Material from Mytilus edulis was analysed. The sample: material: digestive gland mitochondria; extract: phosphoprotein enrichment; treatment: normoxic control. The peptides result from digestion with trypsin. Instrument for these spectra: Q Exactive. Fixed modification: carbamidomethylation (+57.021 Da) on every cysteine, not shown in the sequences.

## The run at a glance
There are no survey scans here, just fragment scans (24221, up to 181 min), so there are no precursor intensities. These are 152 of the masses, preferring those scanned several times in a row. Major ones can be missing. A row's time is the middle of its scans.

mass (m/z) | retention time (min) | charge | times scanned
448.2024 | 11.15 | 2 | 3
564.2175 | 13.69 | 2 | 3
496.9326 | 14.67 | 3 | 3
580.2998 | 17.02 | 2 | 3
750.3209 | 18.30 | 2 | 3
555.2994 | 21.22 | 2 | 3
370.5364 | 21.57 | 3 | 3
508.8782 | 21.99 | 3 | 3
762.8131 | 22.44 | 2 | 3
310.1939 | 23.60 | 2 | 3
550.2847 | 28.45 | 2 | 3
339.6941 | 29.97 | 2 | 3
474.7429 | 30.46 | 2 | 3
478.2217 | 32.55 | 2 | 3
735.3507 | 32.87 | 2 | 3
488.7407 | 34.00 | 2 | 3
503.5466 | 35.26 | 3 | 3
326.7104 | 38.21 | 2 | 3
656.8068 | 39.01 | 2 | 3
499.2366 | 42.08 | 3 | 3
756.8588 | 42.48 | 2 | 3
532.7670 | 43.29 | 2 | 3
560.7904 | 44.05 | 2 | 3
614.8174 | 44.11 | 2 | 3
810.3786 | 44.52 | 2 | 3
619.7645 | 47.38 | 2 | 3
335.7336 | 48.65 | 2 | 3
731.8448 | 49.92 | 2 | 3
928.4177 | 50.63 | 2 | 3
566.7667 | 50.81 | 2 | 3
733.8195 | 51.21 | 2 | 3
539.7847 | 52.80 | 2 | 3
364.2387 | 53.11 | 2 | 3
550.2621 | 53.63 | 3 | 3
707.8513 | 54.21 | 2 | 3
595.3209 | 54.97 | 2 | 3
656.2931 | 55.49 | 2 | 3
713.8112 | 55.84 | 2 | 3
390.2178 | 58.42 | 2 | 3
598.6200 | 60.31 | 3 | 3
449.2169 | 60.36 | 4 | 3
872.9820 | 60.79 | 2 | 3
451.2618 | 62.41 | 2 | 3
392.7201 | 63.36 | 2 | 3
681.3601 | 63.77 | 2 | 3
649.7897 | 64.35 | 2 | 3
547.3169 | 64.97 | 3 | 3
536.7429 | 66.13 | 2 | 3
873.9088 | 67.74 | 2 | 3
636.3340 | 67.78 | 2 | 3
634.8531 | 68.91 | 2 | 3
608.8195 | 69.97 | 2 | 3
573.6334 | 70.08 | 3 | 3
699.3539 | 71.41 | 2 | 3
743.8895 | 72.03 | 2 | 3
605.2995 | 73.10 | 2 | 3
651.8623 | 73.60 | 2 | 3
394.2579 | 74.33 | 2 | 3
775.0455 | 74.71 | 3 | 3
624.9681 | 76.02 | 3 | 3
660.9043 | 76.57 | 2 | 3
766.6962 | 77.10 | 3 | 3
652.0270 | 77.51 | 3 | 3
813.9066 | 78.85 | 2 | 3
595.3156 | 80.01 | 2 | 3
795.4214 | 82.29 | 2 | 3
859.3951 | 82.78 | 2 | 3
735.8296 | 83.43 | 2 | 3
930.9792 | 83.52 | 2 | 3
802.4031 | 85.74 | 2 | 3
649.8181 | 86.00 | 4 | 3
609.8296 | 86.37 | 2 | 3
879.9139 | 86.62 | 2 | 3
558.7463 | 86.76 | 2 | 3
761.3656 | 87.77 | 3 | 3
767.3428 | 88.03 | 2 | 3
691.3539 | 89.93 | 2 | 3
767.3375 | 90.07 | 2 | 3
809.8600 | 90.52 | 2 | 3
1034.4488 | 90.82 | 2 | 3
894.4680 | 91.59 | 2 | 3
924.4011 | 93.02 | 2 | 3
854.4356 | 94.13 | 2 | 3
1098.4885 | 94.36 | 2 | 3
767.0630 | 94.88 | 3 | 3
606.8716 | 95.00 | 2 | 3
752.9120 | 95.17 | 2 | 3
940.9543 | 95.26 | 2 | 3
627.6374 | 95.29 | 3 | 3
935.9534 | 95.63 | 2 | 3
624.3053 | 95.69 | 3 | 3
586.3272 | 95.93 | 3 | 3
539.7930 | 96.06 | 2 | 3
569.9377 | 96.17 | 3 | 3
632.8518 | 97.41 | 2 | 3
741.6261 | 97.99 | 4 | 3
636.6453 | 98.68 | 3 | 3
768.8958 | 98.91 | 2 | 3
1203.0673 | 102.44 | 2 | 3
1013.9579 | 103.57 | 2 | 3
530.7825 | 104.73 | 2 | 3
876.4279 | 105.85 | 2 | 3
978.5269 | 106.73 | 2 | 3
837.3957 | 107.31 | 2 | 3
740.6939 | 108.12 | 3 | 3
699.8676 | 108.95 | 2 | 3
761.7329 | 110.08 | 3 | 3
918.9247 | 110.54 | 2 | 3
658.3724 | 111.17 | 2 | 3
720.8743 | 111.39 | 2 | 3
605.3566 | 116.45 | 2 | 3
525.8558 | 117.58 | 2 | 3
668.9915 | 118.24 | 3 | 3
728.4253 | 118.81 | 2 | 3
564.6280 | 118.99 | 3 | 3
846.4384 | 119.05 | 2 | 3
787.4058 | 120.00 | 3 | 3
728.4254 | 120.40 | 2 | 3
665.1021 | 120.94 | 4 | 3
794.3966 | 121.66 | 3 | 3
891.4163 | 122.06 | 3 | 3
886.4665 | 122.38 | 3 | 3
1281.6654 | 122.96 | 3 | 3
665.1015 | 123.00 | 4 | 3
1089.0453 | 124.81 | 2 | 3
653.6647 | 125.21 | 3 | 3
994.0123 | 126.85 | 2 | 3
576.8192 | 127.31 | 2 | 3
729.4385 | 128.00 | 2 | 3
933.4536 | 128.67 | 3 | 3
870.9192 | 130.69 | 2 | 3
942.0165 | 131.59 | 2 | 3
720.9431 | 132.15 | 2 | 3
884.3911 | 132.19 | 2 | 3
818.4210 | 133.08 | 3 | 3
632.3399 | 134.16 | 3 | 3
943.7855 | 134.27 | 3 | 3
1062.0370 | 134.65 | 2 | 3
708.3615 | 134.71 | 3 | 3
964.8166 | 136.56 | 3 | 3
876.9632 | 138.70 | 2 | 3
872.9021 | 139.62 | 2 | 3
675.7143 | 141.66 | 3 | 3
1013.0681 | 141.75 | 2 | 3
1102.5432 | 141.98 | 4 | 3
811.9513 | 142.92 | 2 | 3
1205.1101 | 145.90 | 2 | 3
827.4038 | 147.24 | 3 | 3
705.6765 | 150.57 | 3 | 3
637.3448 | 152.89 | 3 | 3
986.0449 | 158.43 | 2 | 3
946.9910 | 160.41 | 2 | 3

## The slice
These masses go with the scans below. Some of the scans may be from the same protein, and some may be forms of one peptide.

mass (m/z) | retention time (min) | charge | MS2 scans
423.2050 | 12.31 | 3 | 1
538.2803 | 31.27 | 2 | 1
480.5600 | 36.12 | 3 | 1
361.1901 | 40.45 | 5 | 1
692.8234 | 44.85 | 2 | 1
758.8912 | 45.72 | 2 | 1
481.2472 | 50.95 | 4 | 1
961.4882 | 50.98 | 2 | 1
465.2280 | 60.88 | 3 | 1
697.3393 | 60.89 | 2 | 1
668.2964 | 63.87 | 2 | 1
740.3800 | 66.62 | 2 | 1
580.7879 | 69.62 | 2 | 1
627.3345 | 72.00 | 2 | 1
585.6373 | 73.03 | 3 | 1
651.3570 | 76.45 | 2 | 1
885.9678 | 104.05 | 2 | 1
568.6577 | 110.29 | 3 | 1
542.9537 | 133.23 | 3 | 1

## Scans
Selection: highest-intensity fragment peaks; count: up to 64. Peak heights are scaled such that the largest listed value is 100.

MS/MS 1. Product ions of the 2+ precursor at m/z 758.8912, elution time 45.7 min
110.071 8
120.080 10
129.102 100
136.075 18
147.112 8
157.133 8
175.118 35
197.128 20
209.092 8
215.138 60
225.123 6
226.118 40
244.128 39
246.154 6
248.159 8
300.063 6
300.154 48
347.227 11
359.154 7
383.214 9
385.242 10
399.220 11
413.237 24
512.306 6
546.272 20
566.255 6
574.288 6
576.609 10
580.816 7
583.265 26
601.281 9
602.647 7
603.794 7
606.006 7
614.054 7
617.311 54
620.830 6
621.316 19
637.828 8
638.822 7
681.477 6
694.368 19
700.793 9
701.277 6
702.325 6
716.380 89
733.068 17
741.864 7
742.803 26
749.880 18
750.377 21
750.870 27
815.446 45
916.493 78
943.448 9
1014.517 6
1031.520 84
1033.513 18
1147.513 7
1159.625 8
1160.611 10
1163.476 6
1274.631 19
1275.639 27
Assigned peaks:
y(1) +R	175.118
y(2) +A	246.154
y(3) +H	383.214
y(4) +Y	546.272
y(5) +A	617.311
y(6) +V	716.380
y(7) +V	815.446
y(8) +T	916.493
y(9) +D	1031.520
y(10) +K	1159.625
y(11) +D	1274.631
y(11)++	637.828
y(12)++ +I	694.368
b(5)	601.281
b(6) +T	702.325
b(2)-H2O	225.123
b(5)-H2O	583.265
a(2)	215.138
prec-H2O++	749.880
prec-NH3++	750.377
int. DK	244.128
int. DKD	359.154
imm(H)	110.071
imm(Y)	136.075
y(11) isotope	1275.639
Top hit: EIDKDTVVAYHAR
Confidence in the match: high, 99%
Source protein: Uncharacterized protein (MEDL_20850, A0A8S3RHM0)

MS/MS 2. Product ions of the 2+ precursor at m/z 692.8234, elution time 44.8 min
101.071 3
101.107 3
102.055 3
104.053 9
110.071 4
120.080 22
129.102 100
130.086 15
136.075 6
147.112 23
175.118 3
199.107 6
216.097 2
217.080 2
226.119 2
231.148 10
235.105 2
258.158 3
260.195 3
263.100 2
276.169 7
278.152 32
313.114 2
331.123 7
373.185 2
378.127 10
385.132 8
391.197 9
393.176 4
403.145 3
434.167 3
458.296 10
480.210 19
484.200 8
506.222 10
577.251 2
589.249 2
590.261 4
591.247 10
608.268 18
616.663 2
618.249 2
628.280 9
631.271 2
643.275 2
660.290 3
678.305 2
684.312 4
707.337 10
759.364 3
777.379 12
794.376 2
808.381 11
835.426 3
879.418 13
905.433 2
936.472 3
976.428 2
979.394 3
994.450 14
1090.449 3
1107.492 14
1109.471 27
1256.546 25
Assigned peaks:
y(1) +K	147.112
y(2) +M	278.152
y(3) +D	393.176
y(4) +S	480.210
y(5) +Q	608.268
y(6) +V	707.337
y(7) +T	808.381
y(8) +A	879.418
y(9) +D	994.450
y(10) +D	1109.471
y(11) +F	1256.546
b(2) +KF	276.169
b(3) +D	391.197
b(4) +D	506.222
b(5) +A	577.251
b(6) +T	678.305
b(7) +V	777.379
b(8) +Q	905.433
b(10) +SD	1107.492
y(1)-H2O	129.102
y(1)-NH3	130.086
y(5)-H2O	590.261
y(5)-NH3	591.247
y(9)-H2O	976.428
b(2)-H2O	258.158
b(3)-H2O	373.185
b(6)-H2O	660.290
b(7)-H2O	759.364
b(10)-NH3	1090.449
a(1)	101.107
prec-NH3++	684.312
int. QS	216.097
int. FD-CO	235.105
int. FD	263.100
int. QSD-H2O	313.114
int. QSD	331.123
int. FDD	378.127
int. DDAT	403.145
imm(Q)	101.071
imm(M)	104.053
imm(F)	120.080
Top hit: KFDDATVQSDMK
Confidence in the match: high, 99%
Source protein: HSPA1s (MEDL_58909, A0A8S3UNB4)

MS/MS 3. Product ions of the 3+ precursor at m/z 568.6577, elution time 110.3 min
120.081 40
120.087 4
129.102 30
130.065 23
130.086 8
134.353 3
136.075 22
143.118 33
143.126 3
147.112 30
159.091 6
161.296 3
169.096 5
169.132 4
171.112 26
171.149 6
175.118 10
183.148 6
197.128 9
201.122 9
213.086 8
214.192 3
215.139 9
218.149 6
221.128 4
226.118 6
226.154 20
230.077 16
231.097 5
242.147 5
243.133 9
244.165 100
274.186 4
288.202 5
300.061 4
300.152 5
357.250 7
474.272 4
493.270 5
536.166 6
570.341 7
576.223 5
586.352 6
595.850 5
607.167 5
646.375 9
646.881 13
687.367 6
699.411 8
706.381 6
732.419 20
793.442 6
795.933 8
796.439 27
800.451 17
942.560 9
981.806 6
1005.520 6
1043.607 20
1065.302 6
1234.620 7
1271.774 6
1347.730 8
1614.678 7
Assigned peaks:
y(1) +K	147.112
y(2) +P	244.165
y(3) +I	357.250
y(5) +TQ	586.352
y(8) +DKL	942.560
y(9) +T	1043.607
y(10)++ +F	595.850
y(11)++ +T	646.375
y(14)++ +GLE	795.933
b(2) +IG	171.112
b(9)	1005.520
b(12) +LTQ	1347.730
y(1)-H2O	129.102
y(1)-NH3	130.086
y(2)-H2O	226.154
a(2)	143.118
int. LT-H2O	197.128
int. ET-H2O	213.086
int. LT	215.139
int. ET	231.097
int. QI	242.147
int. LE	243.133
int. GLE	300.152
imm(F)	120.081
y(11)++ isotope	646.881
Top hit: IGLETFTDKLTQIPK
Confidence in the match: high, 99%
Source protein: General vesicular transport factor p115 (MEDL_51634, A0A8S3U061)

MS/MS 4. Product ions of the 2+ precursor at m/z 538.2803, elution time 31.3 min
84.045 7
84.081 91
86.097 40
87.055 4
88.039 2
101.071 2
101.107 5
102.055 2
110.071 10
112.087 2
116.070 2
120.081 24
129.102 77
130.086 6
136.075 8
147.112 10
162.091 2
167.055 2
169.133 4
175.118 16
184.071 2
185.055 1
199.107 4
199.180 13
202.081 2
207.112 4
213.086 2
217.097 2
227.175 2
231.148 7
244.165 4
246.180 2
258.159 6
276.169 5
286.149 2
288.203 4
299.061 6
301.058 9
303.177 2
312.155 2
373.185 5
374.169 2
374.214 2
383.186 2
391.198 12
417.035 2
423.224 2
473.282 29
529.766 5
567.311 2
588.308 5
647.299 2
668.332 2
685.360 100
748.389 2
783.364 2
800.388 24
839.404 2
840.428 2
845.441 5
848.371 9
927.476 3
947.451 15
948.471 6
Assigned peaks:
y(1) +R	175.118
y(2) +Q	303.177
y(3) +A	374.214
y(4) +V	473.282
y(5) +D	588.308
y(6) +P	685.360
y(7) +D	800.388
y(8) +F	947.451
b(2) +KF	276.169
b(3) +D	391.198
y(2)-NH3	286.149
y(6)-NH3	668.332
y(7)-NH3	783.364
b(2)-H2O	258.159
b(3)-H2O	373.185
b(3)-NH3	374.169
a(1)	101.107
prec-NH3++	529.766
int. DP	213.086
int. PDV	312.155
imm(Q-NH3)	84.045
imm(K-NH3)	84.081
imm(D)	88.039
imm(Q)	101.071
imm(R-NH3)	112.087
imm(F)	120.081
Top hit: KFDPDVAQR
Confidence in the match: high, 99%
Source protein: SELS (MEDL_34676, A0A8S3SWY0)

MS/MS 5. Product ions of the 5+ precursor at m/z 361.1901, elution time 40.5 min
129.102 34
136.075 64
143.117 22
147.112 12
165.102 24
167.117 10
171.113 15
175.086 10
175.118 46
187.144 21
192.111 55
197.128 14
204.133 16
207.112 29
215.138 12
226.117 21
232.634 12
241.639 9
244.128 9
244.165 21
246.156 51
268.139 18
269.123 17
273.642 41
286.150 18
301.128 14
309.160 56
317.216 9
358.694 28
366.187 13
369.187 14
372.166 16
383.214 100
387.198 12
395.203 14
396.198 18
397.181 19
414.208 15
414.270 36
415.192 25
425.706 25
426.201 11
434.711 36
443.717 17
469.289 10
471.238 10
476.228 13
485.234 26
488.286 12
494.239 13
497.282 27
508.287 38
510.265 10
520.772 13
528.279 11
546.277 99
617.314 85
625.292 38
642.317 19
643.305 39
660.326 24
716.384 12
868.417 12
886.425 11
Relative to scan 1, the neutral mass is about 285.15 Da heavier. Shared peaks include that scan's y(1), y(2), y(3), y(4), y(5) and y(6). Shifted by that mass: that scan's b(5) to 886.425 (b(7) here).
Assigned peaks:
y(1) +R	175.118
y(2) +A	246.156
y(3) +H	383.214
y(3)++	192.111
y(4) +Y	546.277
y(4)++	273.642
y(5) +A	617.314
y(5)++	309.160
y(6) +V	716.384
y(6)++	358.694
b(2) +ER	286.150
b(3) +E	415.192
b(4) +I	528.279
b(5) +D	643.305
b(7) +KD	886.425
b(7)++	443.717
b(8)++ +T	494.239
y(3)-NH3	366.187
b(2)-H2O	268.139
b(2)-NH3	269.123
b(3)-H2O	397.181
b(4)-H2O	510.265
b(5)-H2O	625.292
b(7)-H2O	868.417
b(7)-H2O++	434.711
b(8)-H2O++	485.234
a(3)	387.198
int. VA-CO	143.117
int. VA	171.113
int. DK	244.128
int. YH	301.128
int. AYH	372.166
imm(Y)	136.075
Top hit: EREIDKDTVVAYHAR
Confidence in the match: high, 99%
Source protein: Uncharacterized protein (MEDL_20850, A0A8S3RHM0)

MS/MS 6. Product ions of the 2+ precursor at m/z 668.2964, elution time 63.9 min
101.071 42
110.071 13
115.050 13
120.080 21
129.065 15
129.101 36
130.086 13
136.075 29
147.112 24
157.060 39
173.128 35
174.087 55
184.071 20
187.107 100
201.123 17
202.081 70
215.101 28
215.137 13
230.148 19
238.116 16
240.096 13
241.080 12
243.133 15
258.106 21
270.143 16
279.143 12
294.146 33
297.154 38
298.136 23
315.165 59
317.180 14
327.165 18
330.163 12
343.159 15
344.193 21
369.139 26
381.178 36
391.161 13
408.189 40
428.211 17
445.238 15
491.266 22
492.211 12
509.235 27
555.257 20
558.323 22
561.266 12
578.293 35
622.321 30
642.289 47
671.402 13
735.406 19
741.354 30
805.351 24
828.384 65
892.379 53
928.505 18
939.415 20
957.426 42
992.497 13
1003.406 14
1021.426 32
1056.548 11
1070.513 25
Assigned peaks:
y(1) +K	147.112
y(2) +M[Oxidation]	294.146
y(3) +N	408.189
y(4) +F	555.257
y(5) +S	642.289
y(6) +Y	805.351
y(7) +S	892.379
y(8) +E	1021.426
b(2) +NS	202.081
b(3) +L	315.165
y(1)-H2O	129.101
y(1)-NH3	130.086
y(2)-CH4SO	230.148
y(3)-CH4SO	344.193
y(3)-NH3	391.161
y(5)-CH4SO	578.293
y(6)-CH4SO	741.354
y(7)-CH4SO	828.384
y(8)-CH4SO	957.426
y(8)-H2O	1003.406
y(9)-CH4SO	1070.513
b(2)-H2O	184.071
b(3)-H2O	297.154
b(3)-NH3	298.136
a(2)	174.087
int. SLE	330.163
imm(F)	120.080
imm(Y)	136.075
Top hit: NSLESYSFNM[Oxidation]K
Confidence in the match: high, 99%
Source protein: HSPA1s (MEDL_58909, A0A8S3UNB4)
Another precursor seems to contribute: DVQEQLIQSM[Oxidation]K/2 at m/z 667.83, with b(2) 215.101, b(3) 343.159, y(3) 381.178, y(4) 509.235, y(5) 622.321, y(6) 735.406, y(8) 992.497

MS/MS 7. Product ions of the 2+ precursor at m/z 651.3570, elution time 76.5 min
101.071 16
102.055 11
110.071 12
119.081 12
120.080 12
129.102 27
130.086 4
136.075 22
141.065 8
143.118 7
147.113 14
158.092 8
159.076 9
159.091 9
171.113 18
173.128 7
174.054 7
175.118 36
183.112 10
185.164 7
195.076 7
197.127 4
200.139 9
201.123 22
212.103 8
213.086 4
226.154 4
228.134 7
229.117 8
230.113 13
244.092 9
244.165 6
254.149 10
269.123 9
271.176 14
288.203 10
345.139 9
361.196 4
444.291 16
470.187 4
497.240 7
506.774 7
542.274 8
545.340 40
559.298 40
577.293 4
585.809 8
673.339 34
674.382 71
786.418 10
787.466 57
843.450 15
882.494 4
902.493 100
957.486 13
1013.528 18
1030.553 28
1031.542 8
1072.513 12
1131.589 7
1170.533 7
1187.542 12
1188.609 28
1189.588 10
Assigned peaks:
y(1) +R	175.118
y(2) +I	288.203
y(4) +GV	444.291
y(5) +T	545.340
y(6) +E	674.382
y(7) +I	787.466
y(8) +D	902.493
y(9) +Q	1030.553
y(10) +T	1131.589
y(11) +G	1188.609
b(2) +LG	171.113
y(1)-NH3	158.092
y(2)-NH3	271.176
y(9)-NH3	1013.528
y(9)-H2O++	506.774
y(11)-H2O++	585.809
b(3)-H2O	254.149
b(5)-H2O	497.240
a(2)	143.118
a(3)	244.165
int. GT-H2O	141.065
int. GT	159.076
int. DI-CO	201.123
int. TQ-H2O	212.103
int. DI	229.117
int. TQ	230.113
int. QD	244.092
int. TQD	345.139
imm(Q)	101.071
imm(E)	102.055
Top hit: LGTQDIETGVIR
Confidence in the match: high, 99%
Source protein: GDT1 family protein (MEDL_69323, A0A8S3VNB1)

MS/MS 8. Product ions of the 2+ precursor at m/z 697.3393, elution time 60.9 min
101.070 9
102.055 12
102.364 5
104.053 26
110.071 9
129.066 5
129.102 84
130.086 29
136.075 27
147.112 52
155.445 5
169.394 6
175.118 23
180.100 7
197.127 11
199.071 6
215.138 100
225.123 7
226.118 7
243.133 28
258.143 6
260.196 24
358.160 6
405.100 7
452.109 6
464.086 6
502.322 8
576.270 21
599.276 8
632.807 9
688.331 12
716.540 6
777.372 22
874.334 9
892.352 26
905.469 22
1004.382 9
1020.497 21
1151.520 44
Assigned peaks:
y(1) +K	147.112
y(2) +I	260.196
y(4) +EI	502.322
y(6) +CD	777.372
y(7) +K	905.469
y(8) +D	1020.497
y(9) +M	1151.520
y(9)++	576.270
y(10)++ +I	632.807
b(2) +EI	243.133
b(7)	892.352
y(1)-H2O	129.102
y(1)-NH3	130.086
b(2)-H2O	225.123
b(5)-H2O	599.276
b(7)-H2O	874.334
b(8)-NH3	1004.382
a(1)	102.055
a(2)	215.138
prec-H2O++	688.331
int. DEI	358.160
imm(M)	104.053
Top hit: EIMDKCDEIIK
Confidence in the match: high, 99%
Source protein: HSPA1s (MEDL_58909, A0A8S3UNB4)

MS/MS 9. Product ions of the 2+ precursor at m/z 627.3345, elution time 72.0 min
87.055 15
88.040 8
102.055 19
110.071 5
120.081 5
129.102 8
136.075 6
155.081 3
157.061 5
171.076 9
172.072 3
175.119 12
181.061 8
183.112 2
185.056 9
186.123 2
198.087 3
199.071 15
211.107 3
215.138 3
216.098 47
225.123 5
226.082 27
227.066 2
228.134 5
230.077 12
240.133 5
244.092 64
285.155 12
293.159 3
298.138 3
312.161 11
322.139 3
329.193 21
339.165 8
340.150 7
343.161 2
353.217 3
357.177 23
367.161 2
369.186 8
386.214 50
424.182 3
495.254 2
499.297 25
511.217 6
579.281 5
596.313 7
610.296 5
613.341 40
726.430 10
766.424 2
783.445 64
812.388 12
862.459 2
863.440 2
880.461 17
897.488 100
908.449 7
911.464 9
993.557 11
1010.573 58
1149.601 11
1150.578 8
Assigned peaks:
y(1) +R	175.119
y(3) +PG	329.193
y(4) +G	386.214
y(5) +L	499.297
y(6) +N	613.341
y(7) +L	726.430
y(8) +G	783.445
y(9) +N	897.488
y(10) +L	1010.573
b(2) +NE	244.092
b(3) +L	357.177
y(4)-NH3	369.186
y(6)-NH3	596.313
y(8)-NH3	766.424
y(9)-NH3	880.461
b(2)-H2O	226.082
b(2)-NH3	227.066
b(3)-H2O	339.165
b(3)-NH3	340.150
b(5)-NH3	511.217
b(9)-NH3	908.449
a(1)	87.055
a(2)	216.098
int. GP	155.081
int. NG	172.072
int. LN	228.134
int. LNG	285.155
imm(E)	102.055
Top hit: NELNGLNLGPGR
Confidence in the match: high, 99%
Source protein: Uncharacterized protein (MEDL_20850, A0A8S3RHM0)

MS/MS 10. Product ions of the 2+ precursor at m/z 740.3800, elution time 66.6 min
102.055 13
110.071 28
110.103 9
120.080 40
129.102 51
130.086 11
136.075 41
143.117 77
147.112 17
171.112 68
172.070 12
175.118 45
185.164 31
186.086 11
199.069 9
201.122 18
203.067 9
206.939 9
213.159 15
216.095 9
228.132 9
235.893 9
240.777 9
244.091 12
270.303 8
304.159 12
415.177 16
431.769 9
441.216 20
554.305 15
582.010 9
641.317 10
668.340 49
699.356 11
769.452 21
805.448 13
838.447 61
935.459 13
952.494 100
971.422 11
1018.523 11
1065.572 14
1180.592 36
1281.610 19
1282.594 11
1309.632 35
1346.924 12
Assigned peaks:
y(1) +R	175.118
y(2) +E	304.159
y(3) +H	441.216
y(4) +I	554.305
y(5) +N	668.340
y(7) +GL	838.447
y(8) +N	952.494
y(9) +L	1065.572
y(10) +D	1180.592
y(11) +E	1309.632
b(2) +AV	171.112
b(4) +ED	415.177
y(8)-NH3	935.459
a(2)	143.117
int. NG	172.070
int. LN	228.132
imm(E)	102.055
imm(H)	110.071
Top hit: AVEDLNGLNIHER
Confidence in the match: high, 99%
Source protein: Polyadenylate-binding protein (MEDL_46622, A0A8S3TYX2)

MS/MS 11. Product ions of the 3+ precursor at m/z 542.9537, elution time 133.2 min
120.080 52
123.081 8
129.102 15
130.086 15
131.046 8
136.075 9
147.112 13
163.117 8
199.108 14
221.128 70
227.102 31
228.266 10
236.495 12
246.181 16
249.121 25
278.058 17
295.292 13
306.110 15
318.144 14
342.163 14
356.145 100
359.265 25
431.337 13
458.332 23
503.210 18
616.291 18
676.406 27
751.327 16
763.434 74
Assigned peaks:
y(1) +K	147.112
y(2) +V	246.181
y(3) +L	359.265
y(4) +V	458.332
y(6) +SM	676.406
y(7) +S	763.434
b(2) +TF	249.121
b(6)	751.327
y(1)-H2O	129.102
y(1)-NH3	130.086
a(2)	221.128
int. PE-CO	199.108
int. PE	227.102
int. SSM	306.110
int. SMV	318.144
int. PEE	356.145
int. FPEE	503.210
imm(F)	120.080
Top hit: TFFPEEISSMVLVK
Confidence in the match: high, 99%
Source protein: HSPA1s (MEDL_58909, A0A8S3UNB4)

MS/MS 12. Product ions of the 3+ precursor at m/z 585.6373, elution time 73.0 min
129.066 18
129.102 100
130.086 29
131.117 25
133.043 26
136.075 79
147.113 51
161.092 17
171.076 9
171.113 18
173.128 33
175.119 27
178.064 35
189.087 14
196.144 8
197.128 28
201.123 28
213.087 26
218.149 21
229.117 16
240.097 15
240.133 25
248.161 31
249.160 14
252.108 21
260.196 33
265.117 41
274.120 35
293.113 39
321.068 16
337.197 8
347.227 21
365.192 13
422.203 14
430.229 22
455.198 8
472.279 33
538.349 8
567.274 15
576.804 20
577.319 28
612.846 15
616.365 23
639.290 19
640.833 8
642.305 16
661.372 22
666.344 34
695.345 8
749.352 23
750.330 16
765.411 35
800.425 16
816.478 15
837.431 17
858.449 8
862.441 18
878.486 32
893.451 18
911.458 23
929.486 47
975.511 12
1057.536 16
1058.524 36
Assigned peaks:
y(1) +K	147.113
y(2) +T	248.161
y(3) +V	347.227
y(11)++	612.846
y(12)++ +P	661.372
b(2) +IC	274.120
y(1)-H2O	129.102
y(1)-NH3	130.086
b(11)-H2O++	639.290
imm(C(cam))	133.043
Top hit: ICCPTGQLDHIIVTK
Confidence in the match: fairly high, 90%
Source protein: Methyltransferase-like protein 17, mitochondrial (MEDL_7524, A0A8S3QBD3)

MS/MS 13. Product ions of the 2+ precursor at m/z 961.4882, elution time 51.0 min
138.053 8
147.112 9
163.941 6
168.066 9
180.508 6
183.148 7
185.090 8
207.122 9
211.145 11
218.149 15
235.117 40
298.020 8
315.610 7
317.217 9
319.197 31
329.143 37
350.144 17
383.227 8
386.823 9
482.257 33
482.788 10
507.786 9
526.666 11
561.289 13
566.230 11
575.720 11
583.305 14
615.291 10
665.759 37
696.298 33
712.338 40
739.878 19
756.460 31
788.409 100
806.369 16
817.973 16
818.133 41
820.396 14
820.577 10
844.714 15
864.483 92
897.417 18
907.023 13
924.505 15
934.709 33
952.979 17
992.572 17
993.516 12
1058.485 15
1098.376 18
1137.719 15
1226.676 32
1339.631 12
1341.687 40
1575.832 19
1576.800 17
Assigned peaks:
y(1) +K	147.112
y(2) +A	218.149
y(3) +T	319.197
y(4) +Y	482.257
y(5) +T	583.305
y(8) +PLA	864.483
y(9) +K	992.572
y(11) +SF	1226.676
y(12) +D	1341.687
y(13)++ +H	739.878
y(14) +P	1575.832
y(14)++	788.409
b(7)	696.298
b(10) +SFK	1058.485
b(4)-H2O	329.143
b(14)-NH3++	712.338
prec-NH3++	952.979
int. PL-CO	183.148
int. PH-CO	207.122
int. PL	211.145
int. PH	235.117
int. PHD	350.144
int. PLAT	383.227
Top hit: SGTTPHDSFKPLATYTAK
Confidence in the match: high, 99%
Source protein: Uncharacterized protein (MEDL_20850, A0A8S3RHM0)

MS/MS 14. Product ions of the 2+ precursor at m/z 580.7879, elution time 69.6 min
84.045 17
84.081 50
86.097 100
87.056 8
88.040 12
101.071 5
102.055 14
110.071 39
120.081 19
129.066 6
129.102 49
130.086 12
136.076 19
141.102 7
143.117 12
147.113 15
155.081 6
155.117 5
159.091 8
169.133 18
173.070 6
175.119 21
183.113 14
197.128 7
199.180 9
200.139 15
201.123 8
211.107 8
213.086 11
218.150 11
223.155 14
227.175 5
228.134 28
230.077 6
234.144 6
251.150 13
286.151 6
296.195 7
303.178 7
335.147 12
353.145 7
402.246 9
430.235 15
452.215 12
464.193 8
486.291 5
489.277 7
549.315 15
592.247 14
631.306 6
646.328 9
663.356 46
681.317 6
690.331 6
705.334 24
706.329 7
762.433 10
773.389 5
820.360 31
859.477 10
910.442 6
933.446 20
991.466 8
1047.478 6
Assigned peaks:
y(1) +R	175.119
y(2) +C	335.147
y(3) +E	464.193
y(4) +Q	592.247
y(5) +L	705.334
y(6) +D	820.360
y(7) +I	933.446
y(8) +N	1047.478
b(2) +LN	228.134
b(2)-NH3	211.107
a(2)	200.139
imm(E-H2O)	84.045
imm(L/I)	86.097
imm(N)	87.056
imm(D)	88.040
imm(Q)	101.071
imm(E)	102.055
Top hit: LNIDLQECR
Confidence in the match: high, 99%
Source protein: General vesicular transport factor p115 (MEDL_51634, A0A8S3U061)

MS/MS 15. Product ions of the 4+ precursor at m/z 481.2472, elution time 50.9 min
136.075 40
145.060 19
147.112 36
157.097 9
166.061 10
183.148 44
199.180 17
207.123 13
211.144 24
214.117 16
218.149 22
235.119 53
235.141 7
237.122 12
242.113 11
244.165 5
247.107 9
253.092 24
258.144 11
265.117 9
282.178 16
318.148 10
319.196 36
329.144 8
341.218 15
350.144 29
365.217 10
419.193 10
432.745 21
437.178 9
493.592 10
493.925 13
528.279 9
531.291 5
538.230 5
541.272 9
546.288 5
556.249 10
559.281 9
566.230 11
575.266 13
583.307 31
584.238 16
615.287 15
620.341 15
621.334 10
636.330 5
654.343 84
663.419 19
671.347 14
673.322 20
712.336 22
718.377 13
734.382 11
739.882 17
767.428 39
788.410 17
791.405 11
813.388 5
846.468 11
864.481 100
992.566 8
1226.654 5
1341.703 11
The same neutral mass as scan 13, in a different charge state and at about the same time. Shared peaks include that scan's y(2), y(3), y(5), y(8), y(9), y(12), y(13)++ and y(14)++.
Assigned peaks:
y(1) +K	147.112
y(2) +A	218.149
y(3) +T	319.196
y(5) +TY	583.307
y(6) +A	654.343
y(7) +L	767.428
y(8) +P	864.481
y(8)++	432.745
y(9) +K	992.566
y(12) +DSF	1341.703
y(12)++	671.347
y(13)++ +H	739.882
y(13)+++	493.592
y(14)++ +P	788.410
b(2) +SG	145.060
y(6)-H2O	636.330
y(8)-H2O	846.468
b(4)-H2O	329.144
int. PL-CO	183.148
int. PH-CO	207.123
int. PL	211.144
int. PH	235.119
int. TY-CO	237.122
int. TY-H2O	247.107
int. HD	253.092
int. TY	265.117
int. PLA	282.178
int. PHD	350.144
int. PHDS	437.178
int. PLATY	546.288
int. PHDSFK	712.336
imm(Y)	136.075
y(13)+++ isotope	493.925
Top hit: SGTTPHDSFKPLATYTAK
Confidence in the match: high, 99%
Source protein: Uncharacterized protein (MEDL_20850, A0A8S3RHM0)

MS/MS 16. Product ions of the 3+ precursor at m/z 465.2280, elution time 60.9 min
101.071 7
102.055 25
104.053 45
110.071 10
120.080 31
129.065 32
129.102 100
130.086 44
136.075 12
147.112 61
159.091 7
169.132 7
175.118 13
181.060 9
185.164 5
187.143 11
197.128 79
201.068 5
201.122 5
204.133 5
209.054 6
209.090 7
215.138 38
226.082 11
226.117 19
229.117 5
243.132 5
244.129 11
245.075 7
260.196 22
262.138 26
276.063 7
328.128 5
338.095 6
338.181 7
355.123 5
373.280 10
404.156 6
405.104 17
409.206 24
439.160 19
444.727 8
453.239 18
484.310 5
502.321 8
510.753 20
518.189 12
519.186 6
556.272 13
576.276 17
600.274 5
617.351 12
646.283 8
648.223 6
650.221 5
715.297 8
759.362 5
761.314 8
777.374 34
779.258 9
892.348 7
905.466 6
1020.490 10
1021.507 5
The same neutral mass as scan 8, at another charge and at about the same time. Shared peaks include scan 8's b(7), y(1), y(2), y(4), y(6), y(7), y(8) and y(9)++.
Assigned peaks:
y(1) +K	147.112
y(2) +I	260.196
y(3) +I	373.280
y(3)++	187.143
y(4) +E	502.321
y(5) +D	617.351
y(6) +C	777.374
y(7) +K	905.466
y(7)++	453.239
y(8) +D	1020.490
y(8)++	510.753
y(9)++ +M	576.276
b(2) +EI	243.132
b(7)	892.348
y(1)-H2O	129.102
y(1)-NH3	130.086
y(4)-H2O	484.310
y(6)-H2O	759.362
y(7)-NH3++	444.727
b(5)-NH3	600.274
a(1)	102.055
a(2)	215.138
int. DK	244.129
int. DE	245.075
int. CD	276.063
int. DKC	404.156
int. CDE	405.104
int. CDEI	518.189
int. DKCD	519.186
imm(M)	104.053
Top hit: EIMDKCDEIIK
Confidence in the match: high, 99%
Source protein: HSPA1s (MEDL_58909, A0A8S3UNB4)

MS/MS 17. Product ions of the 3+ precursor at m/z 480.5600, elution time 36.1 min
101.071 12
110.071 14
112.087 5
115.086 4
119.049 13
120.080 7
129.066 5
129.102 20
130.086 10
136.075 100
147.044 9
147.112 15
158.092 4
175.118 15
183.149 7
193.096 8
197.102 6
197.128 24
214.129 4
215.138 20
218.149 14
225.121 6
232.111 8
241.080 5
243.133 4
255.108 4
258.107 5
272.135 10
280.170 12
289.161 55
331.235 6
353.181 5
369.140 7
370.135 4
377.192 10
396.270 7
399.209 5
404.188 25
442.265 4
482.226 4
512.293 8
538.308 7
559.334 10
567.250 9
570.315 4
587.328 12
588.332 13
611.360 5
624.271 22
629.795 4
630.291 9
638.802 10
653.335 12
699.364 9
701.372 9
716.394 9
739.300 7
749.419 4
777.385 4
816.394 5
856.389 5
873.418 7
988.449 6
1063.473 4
Assigned peaks:
y(1) +R	175.118
y(2) +N	289.161
y(3) +D	404.188
y(4) +Y	567.250
y(5) +G	624.271
y(6) +D	739.300
y(9) +PLN	1063.473
y(11)++ +GR	638.802
b(3) +YGR	377.192
b(5) +PL	587.328
b(6) +N	701.372
b(7) +D	816.394
b(8) +G	873.418
y(1)-NH3	158.092
y(2)-NH3	272.135
y(11)-H2O++	629.795
y(11)-NH3++	630.291
b(8)-NH3	856.389
a(2)	193.096
a(5)	559.334
int. GR	214.129
imm(R-NH3)	112.087
imm(Y)	136.075
Top hit: YGRPLNDGYDNR
Confidence in the match: high, 99%
Source protein: Uncharacterized protein (MEDL_20850, A0A8S3RHM0)

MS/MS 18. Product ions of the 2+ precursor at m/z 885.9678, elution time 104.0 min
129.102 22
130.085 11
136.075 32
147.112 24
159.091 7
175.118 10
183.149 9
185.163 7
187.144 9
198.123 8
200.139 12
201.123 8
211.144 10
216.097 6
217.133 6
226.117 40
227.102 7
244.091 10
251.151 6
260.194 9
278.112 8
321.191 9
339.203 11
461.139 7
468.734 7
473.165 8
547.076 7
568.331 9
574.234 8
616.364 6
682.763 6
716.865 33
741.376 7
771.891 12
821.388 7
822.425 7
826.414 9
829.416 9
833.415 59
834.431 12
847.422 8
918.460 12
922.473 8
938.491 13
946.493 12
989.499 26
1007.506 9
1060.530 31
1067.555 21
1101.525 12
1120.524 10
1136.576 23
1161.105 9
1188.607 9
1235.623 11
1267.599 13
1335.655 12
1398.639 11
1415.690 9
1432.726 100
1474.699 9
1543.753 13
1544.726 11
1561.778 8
Assigned peaks:
y(1) +K	147.112
y(2) +L	260.194
y(5) +QDL	616.364
y(7) +GC	833.415
y(8) +I	946.493
y(9) +N	1060.530
y(10) +Q	1188.607
y(11) +F	1335.655
y(12) +P	1432.726
y(12)++	716.865
y(14)++ +PQ	829.416
b(2) +IP	211.144
b(3) +Q	339.203
b(8)	938.491
b(12)	1398.639
y(1)-H2O	129.102
y(1)-NH3	130.085
y(12)-NH3	1415.690
y(13)-NH3	1543.753
y(13)-H2O++	771.891
b(3)-H2O	321.191
a(2)	183.149
int. PQ-CO	198.123
int. QD-CO	216.097
int. PQ	226.117
int. QD	244.091
int. GCQD	461.139
Top hit: IPQPFQNIGCQDLLK
Confidence in the match: high, 99%
Source protein: SH3BP2 (MEDL_64307, A0A8S3V4Z8)

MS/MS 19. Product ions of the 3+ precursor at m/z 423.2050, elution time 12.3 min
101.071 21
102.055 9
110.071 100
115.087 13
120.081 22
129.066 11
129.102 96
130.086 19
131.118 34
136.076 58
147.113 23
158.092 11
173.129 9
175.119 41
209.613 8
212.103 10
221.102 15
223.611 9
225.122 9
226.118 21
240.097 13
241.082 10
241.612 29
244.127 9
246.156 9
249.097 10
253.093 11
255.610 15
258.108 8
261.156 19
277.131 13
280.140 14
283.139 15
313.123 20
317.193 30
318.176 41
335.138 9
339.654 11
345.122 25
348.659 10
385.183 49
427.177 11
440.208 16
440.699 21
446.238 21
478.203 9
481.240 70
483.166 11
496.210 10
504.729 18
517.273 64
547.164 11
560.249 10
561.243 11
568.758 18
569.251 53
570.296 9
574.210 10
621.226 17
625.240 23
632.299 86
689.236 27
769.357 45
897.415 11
Assigned peaks:
y(1) +R	175.119
y(2) +A	246.156
y(3) +A	317.193
y(4) +E	446.238
y(5) +A	517.273
y(6) +D	632.299
y(7) +H	769.357
y(7)++	385.183
y(8) +Q	897.415
y(1)-NH3	158.092
y(8)-H2O++	440.208
y(8)-NH3++	440.699
y(9)-H2O++	504.729
y(10)-H2O++	568.758
y(10)-NH3++	569.251
b(2)-NH3	225.122
b(4)-H2O	481.240
int. QE-H2O	240.097
int. HD	253.093
int. QE	258.108
imm(Q)	101.071
imm(E)	102.055
imm(H)	110.071
Top hit: LQEQHDAEAAR
Confidence in the match: high, 99%
Source protein: SELS (MEDL_34676, A0A8S3SWY0)

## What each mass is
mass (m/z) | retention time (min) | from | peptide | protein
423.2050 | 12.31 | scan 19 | LQEQHDAEAAR | SELS (A0A8S3SWY0)
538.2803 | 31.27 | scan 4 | KFDPDVAQR | SELS (A0A8S3SWY0)
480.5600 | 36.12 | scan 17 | YGRPLNDGYDNR | Uncharacterized protein (A0A8S3RHM0)
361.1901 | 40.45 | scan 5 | EREIDKDTVVAYHAR | Uncharacterized protein (A0A8S3RHM0)
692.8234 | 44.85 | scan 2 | KFDDATVQSDMK | HSPA1s (A0A8S3UNB4)
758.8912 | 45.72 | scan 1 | EIDKDTVVAYHAR | Uncharacterized protein (A0A8S3RHM0)
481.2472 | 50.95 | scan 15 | SGTTPHDSFKPLATYTAK | Uncharacterized protein (A0A8S3RHM0)
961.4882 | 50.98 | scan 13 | SGTTPHDSFKPLATYTAK | Uncharacterized protein (A0A8S3RHM0)
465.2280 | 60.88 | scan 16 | EIMDKCDEIIK | HSPA1s (A0A8S3UNB4)
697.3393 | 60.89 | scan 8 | EIMDKCDEIIK | HSPA1s (A0A8S3UNB4)
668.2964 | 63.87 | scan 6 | NSLESYSFNM[Oxidation]K | HSPA1s (A0A8S3UNB4)
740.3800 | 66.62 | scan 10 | AVEDLNGLNIHER | Polyadenylate-binding protein (A0A8S3TYX2)
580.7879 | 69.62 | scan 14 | LNIDLQECR | General vesicular transport factor p115 (A0A8S3U061)
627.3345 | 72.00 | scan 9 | NELNGLNLGPGR | Uncharacterized protein (A0A8S3RHM0)
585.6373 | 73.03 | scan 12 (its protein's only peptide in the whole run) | ICCPTGQLDHIIVTK | Methyltransferase-like protein 17, mitochondrial (A0A8S3QBD3) (rests on one peptide)
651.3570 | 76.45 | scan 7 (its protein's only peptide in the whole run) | LGTQDIETGVIR | GDT1 family protein (A0A8S3VNB1) (rests on one peptide)
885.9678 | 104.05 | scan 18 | IPQPFQNIGCQDLLK | SH3BP2 (A0A8S3V4Z8)
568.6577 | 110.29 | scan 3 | IGLETFTDKLTQIPK | General vesicular transport factor p115 (A0A8S3U061)
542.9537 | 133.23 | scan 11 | TFFPEEISSMVLVK | HSPA1s (A0A8S3UNB4)

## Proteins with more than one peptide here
- Scans 1, 5, 9, 13, 15 and 17: 5 peptides of Uncharacterized protein (MEDL_20850, A0A8S3RHM0). These scans cover residues 5-19, 26-37, 141-158 and 162-173 of its 385 residues.
- Scans 2, 6, 8, 11 and 16: 4 peptides of HSPA1s (MEDL_58909, A0A8S3UNB4). These scans cover residues 247-258, 283-296, 710-720 and 739-749 of its 823 residues.
- Scans 3 and 14: 2 peptides of General vesicular transport factor p115 (MEDL_51634, A0A8S3U061). These scans cover residues 537-551 and 749-757 of its 884 residues.
- Scans 4 and 19: 2 peptides of SELS (MEDL_34676, A0A8S3SWY0). These scans cover residues 75-83 and 95-105 of its 183 residues.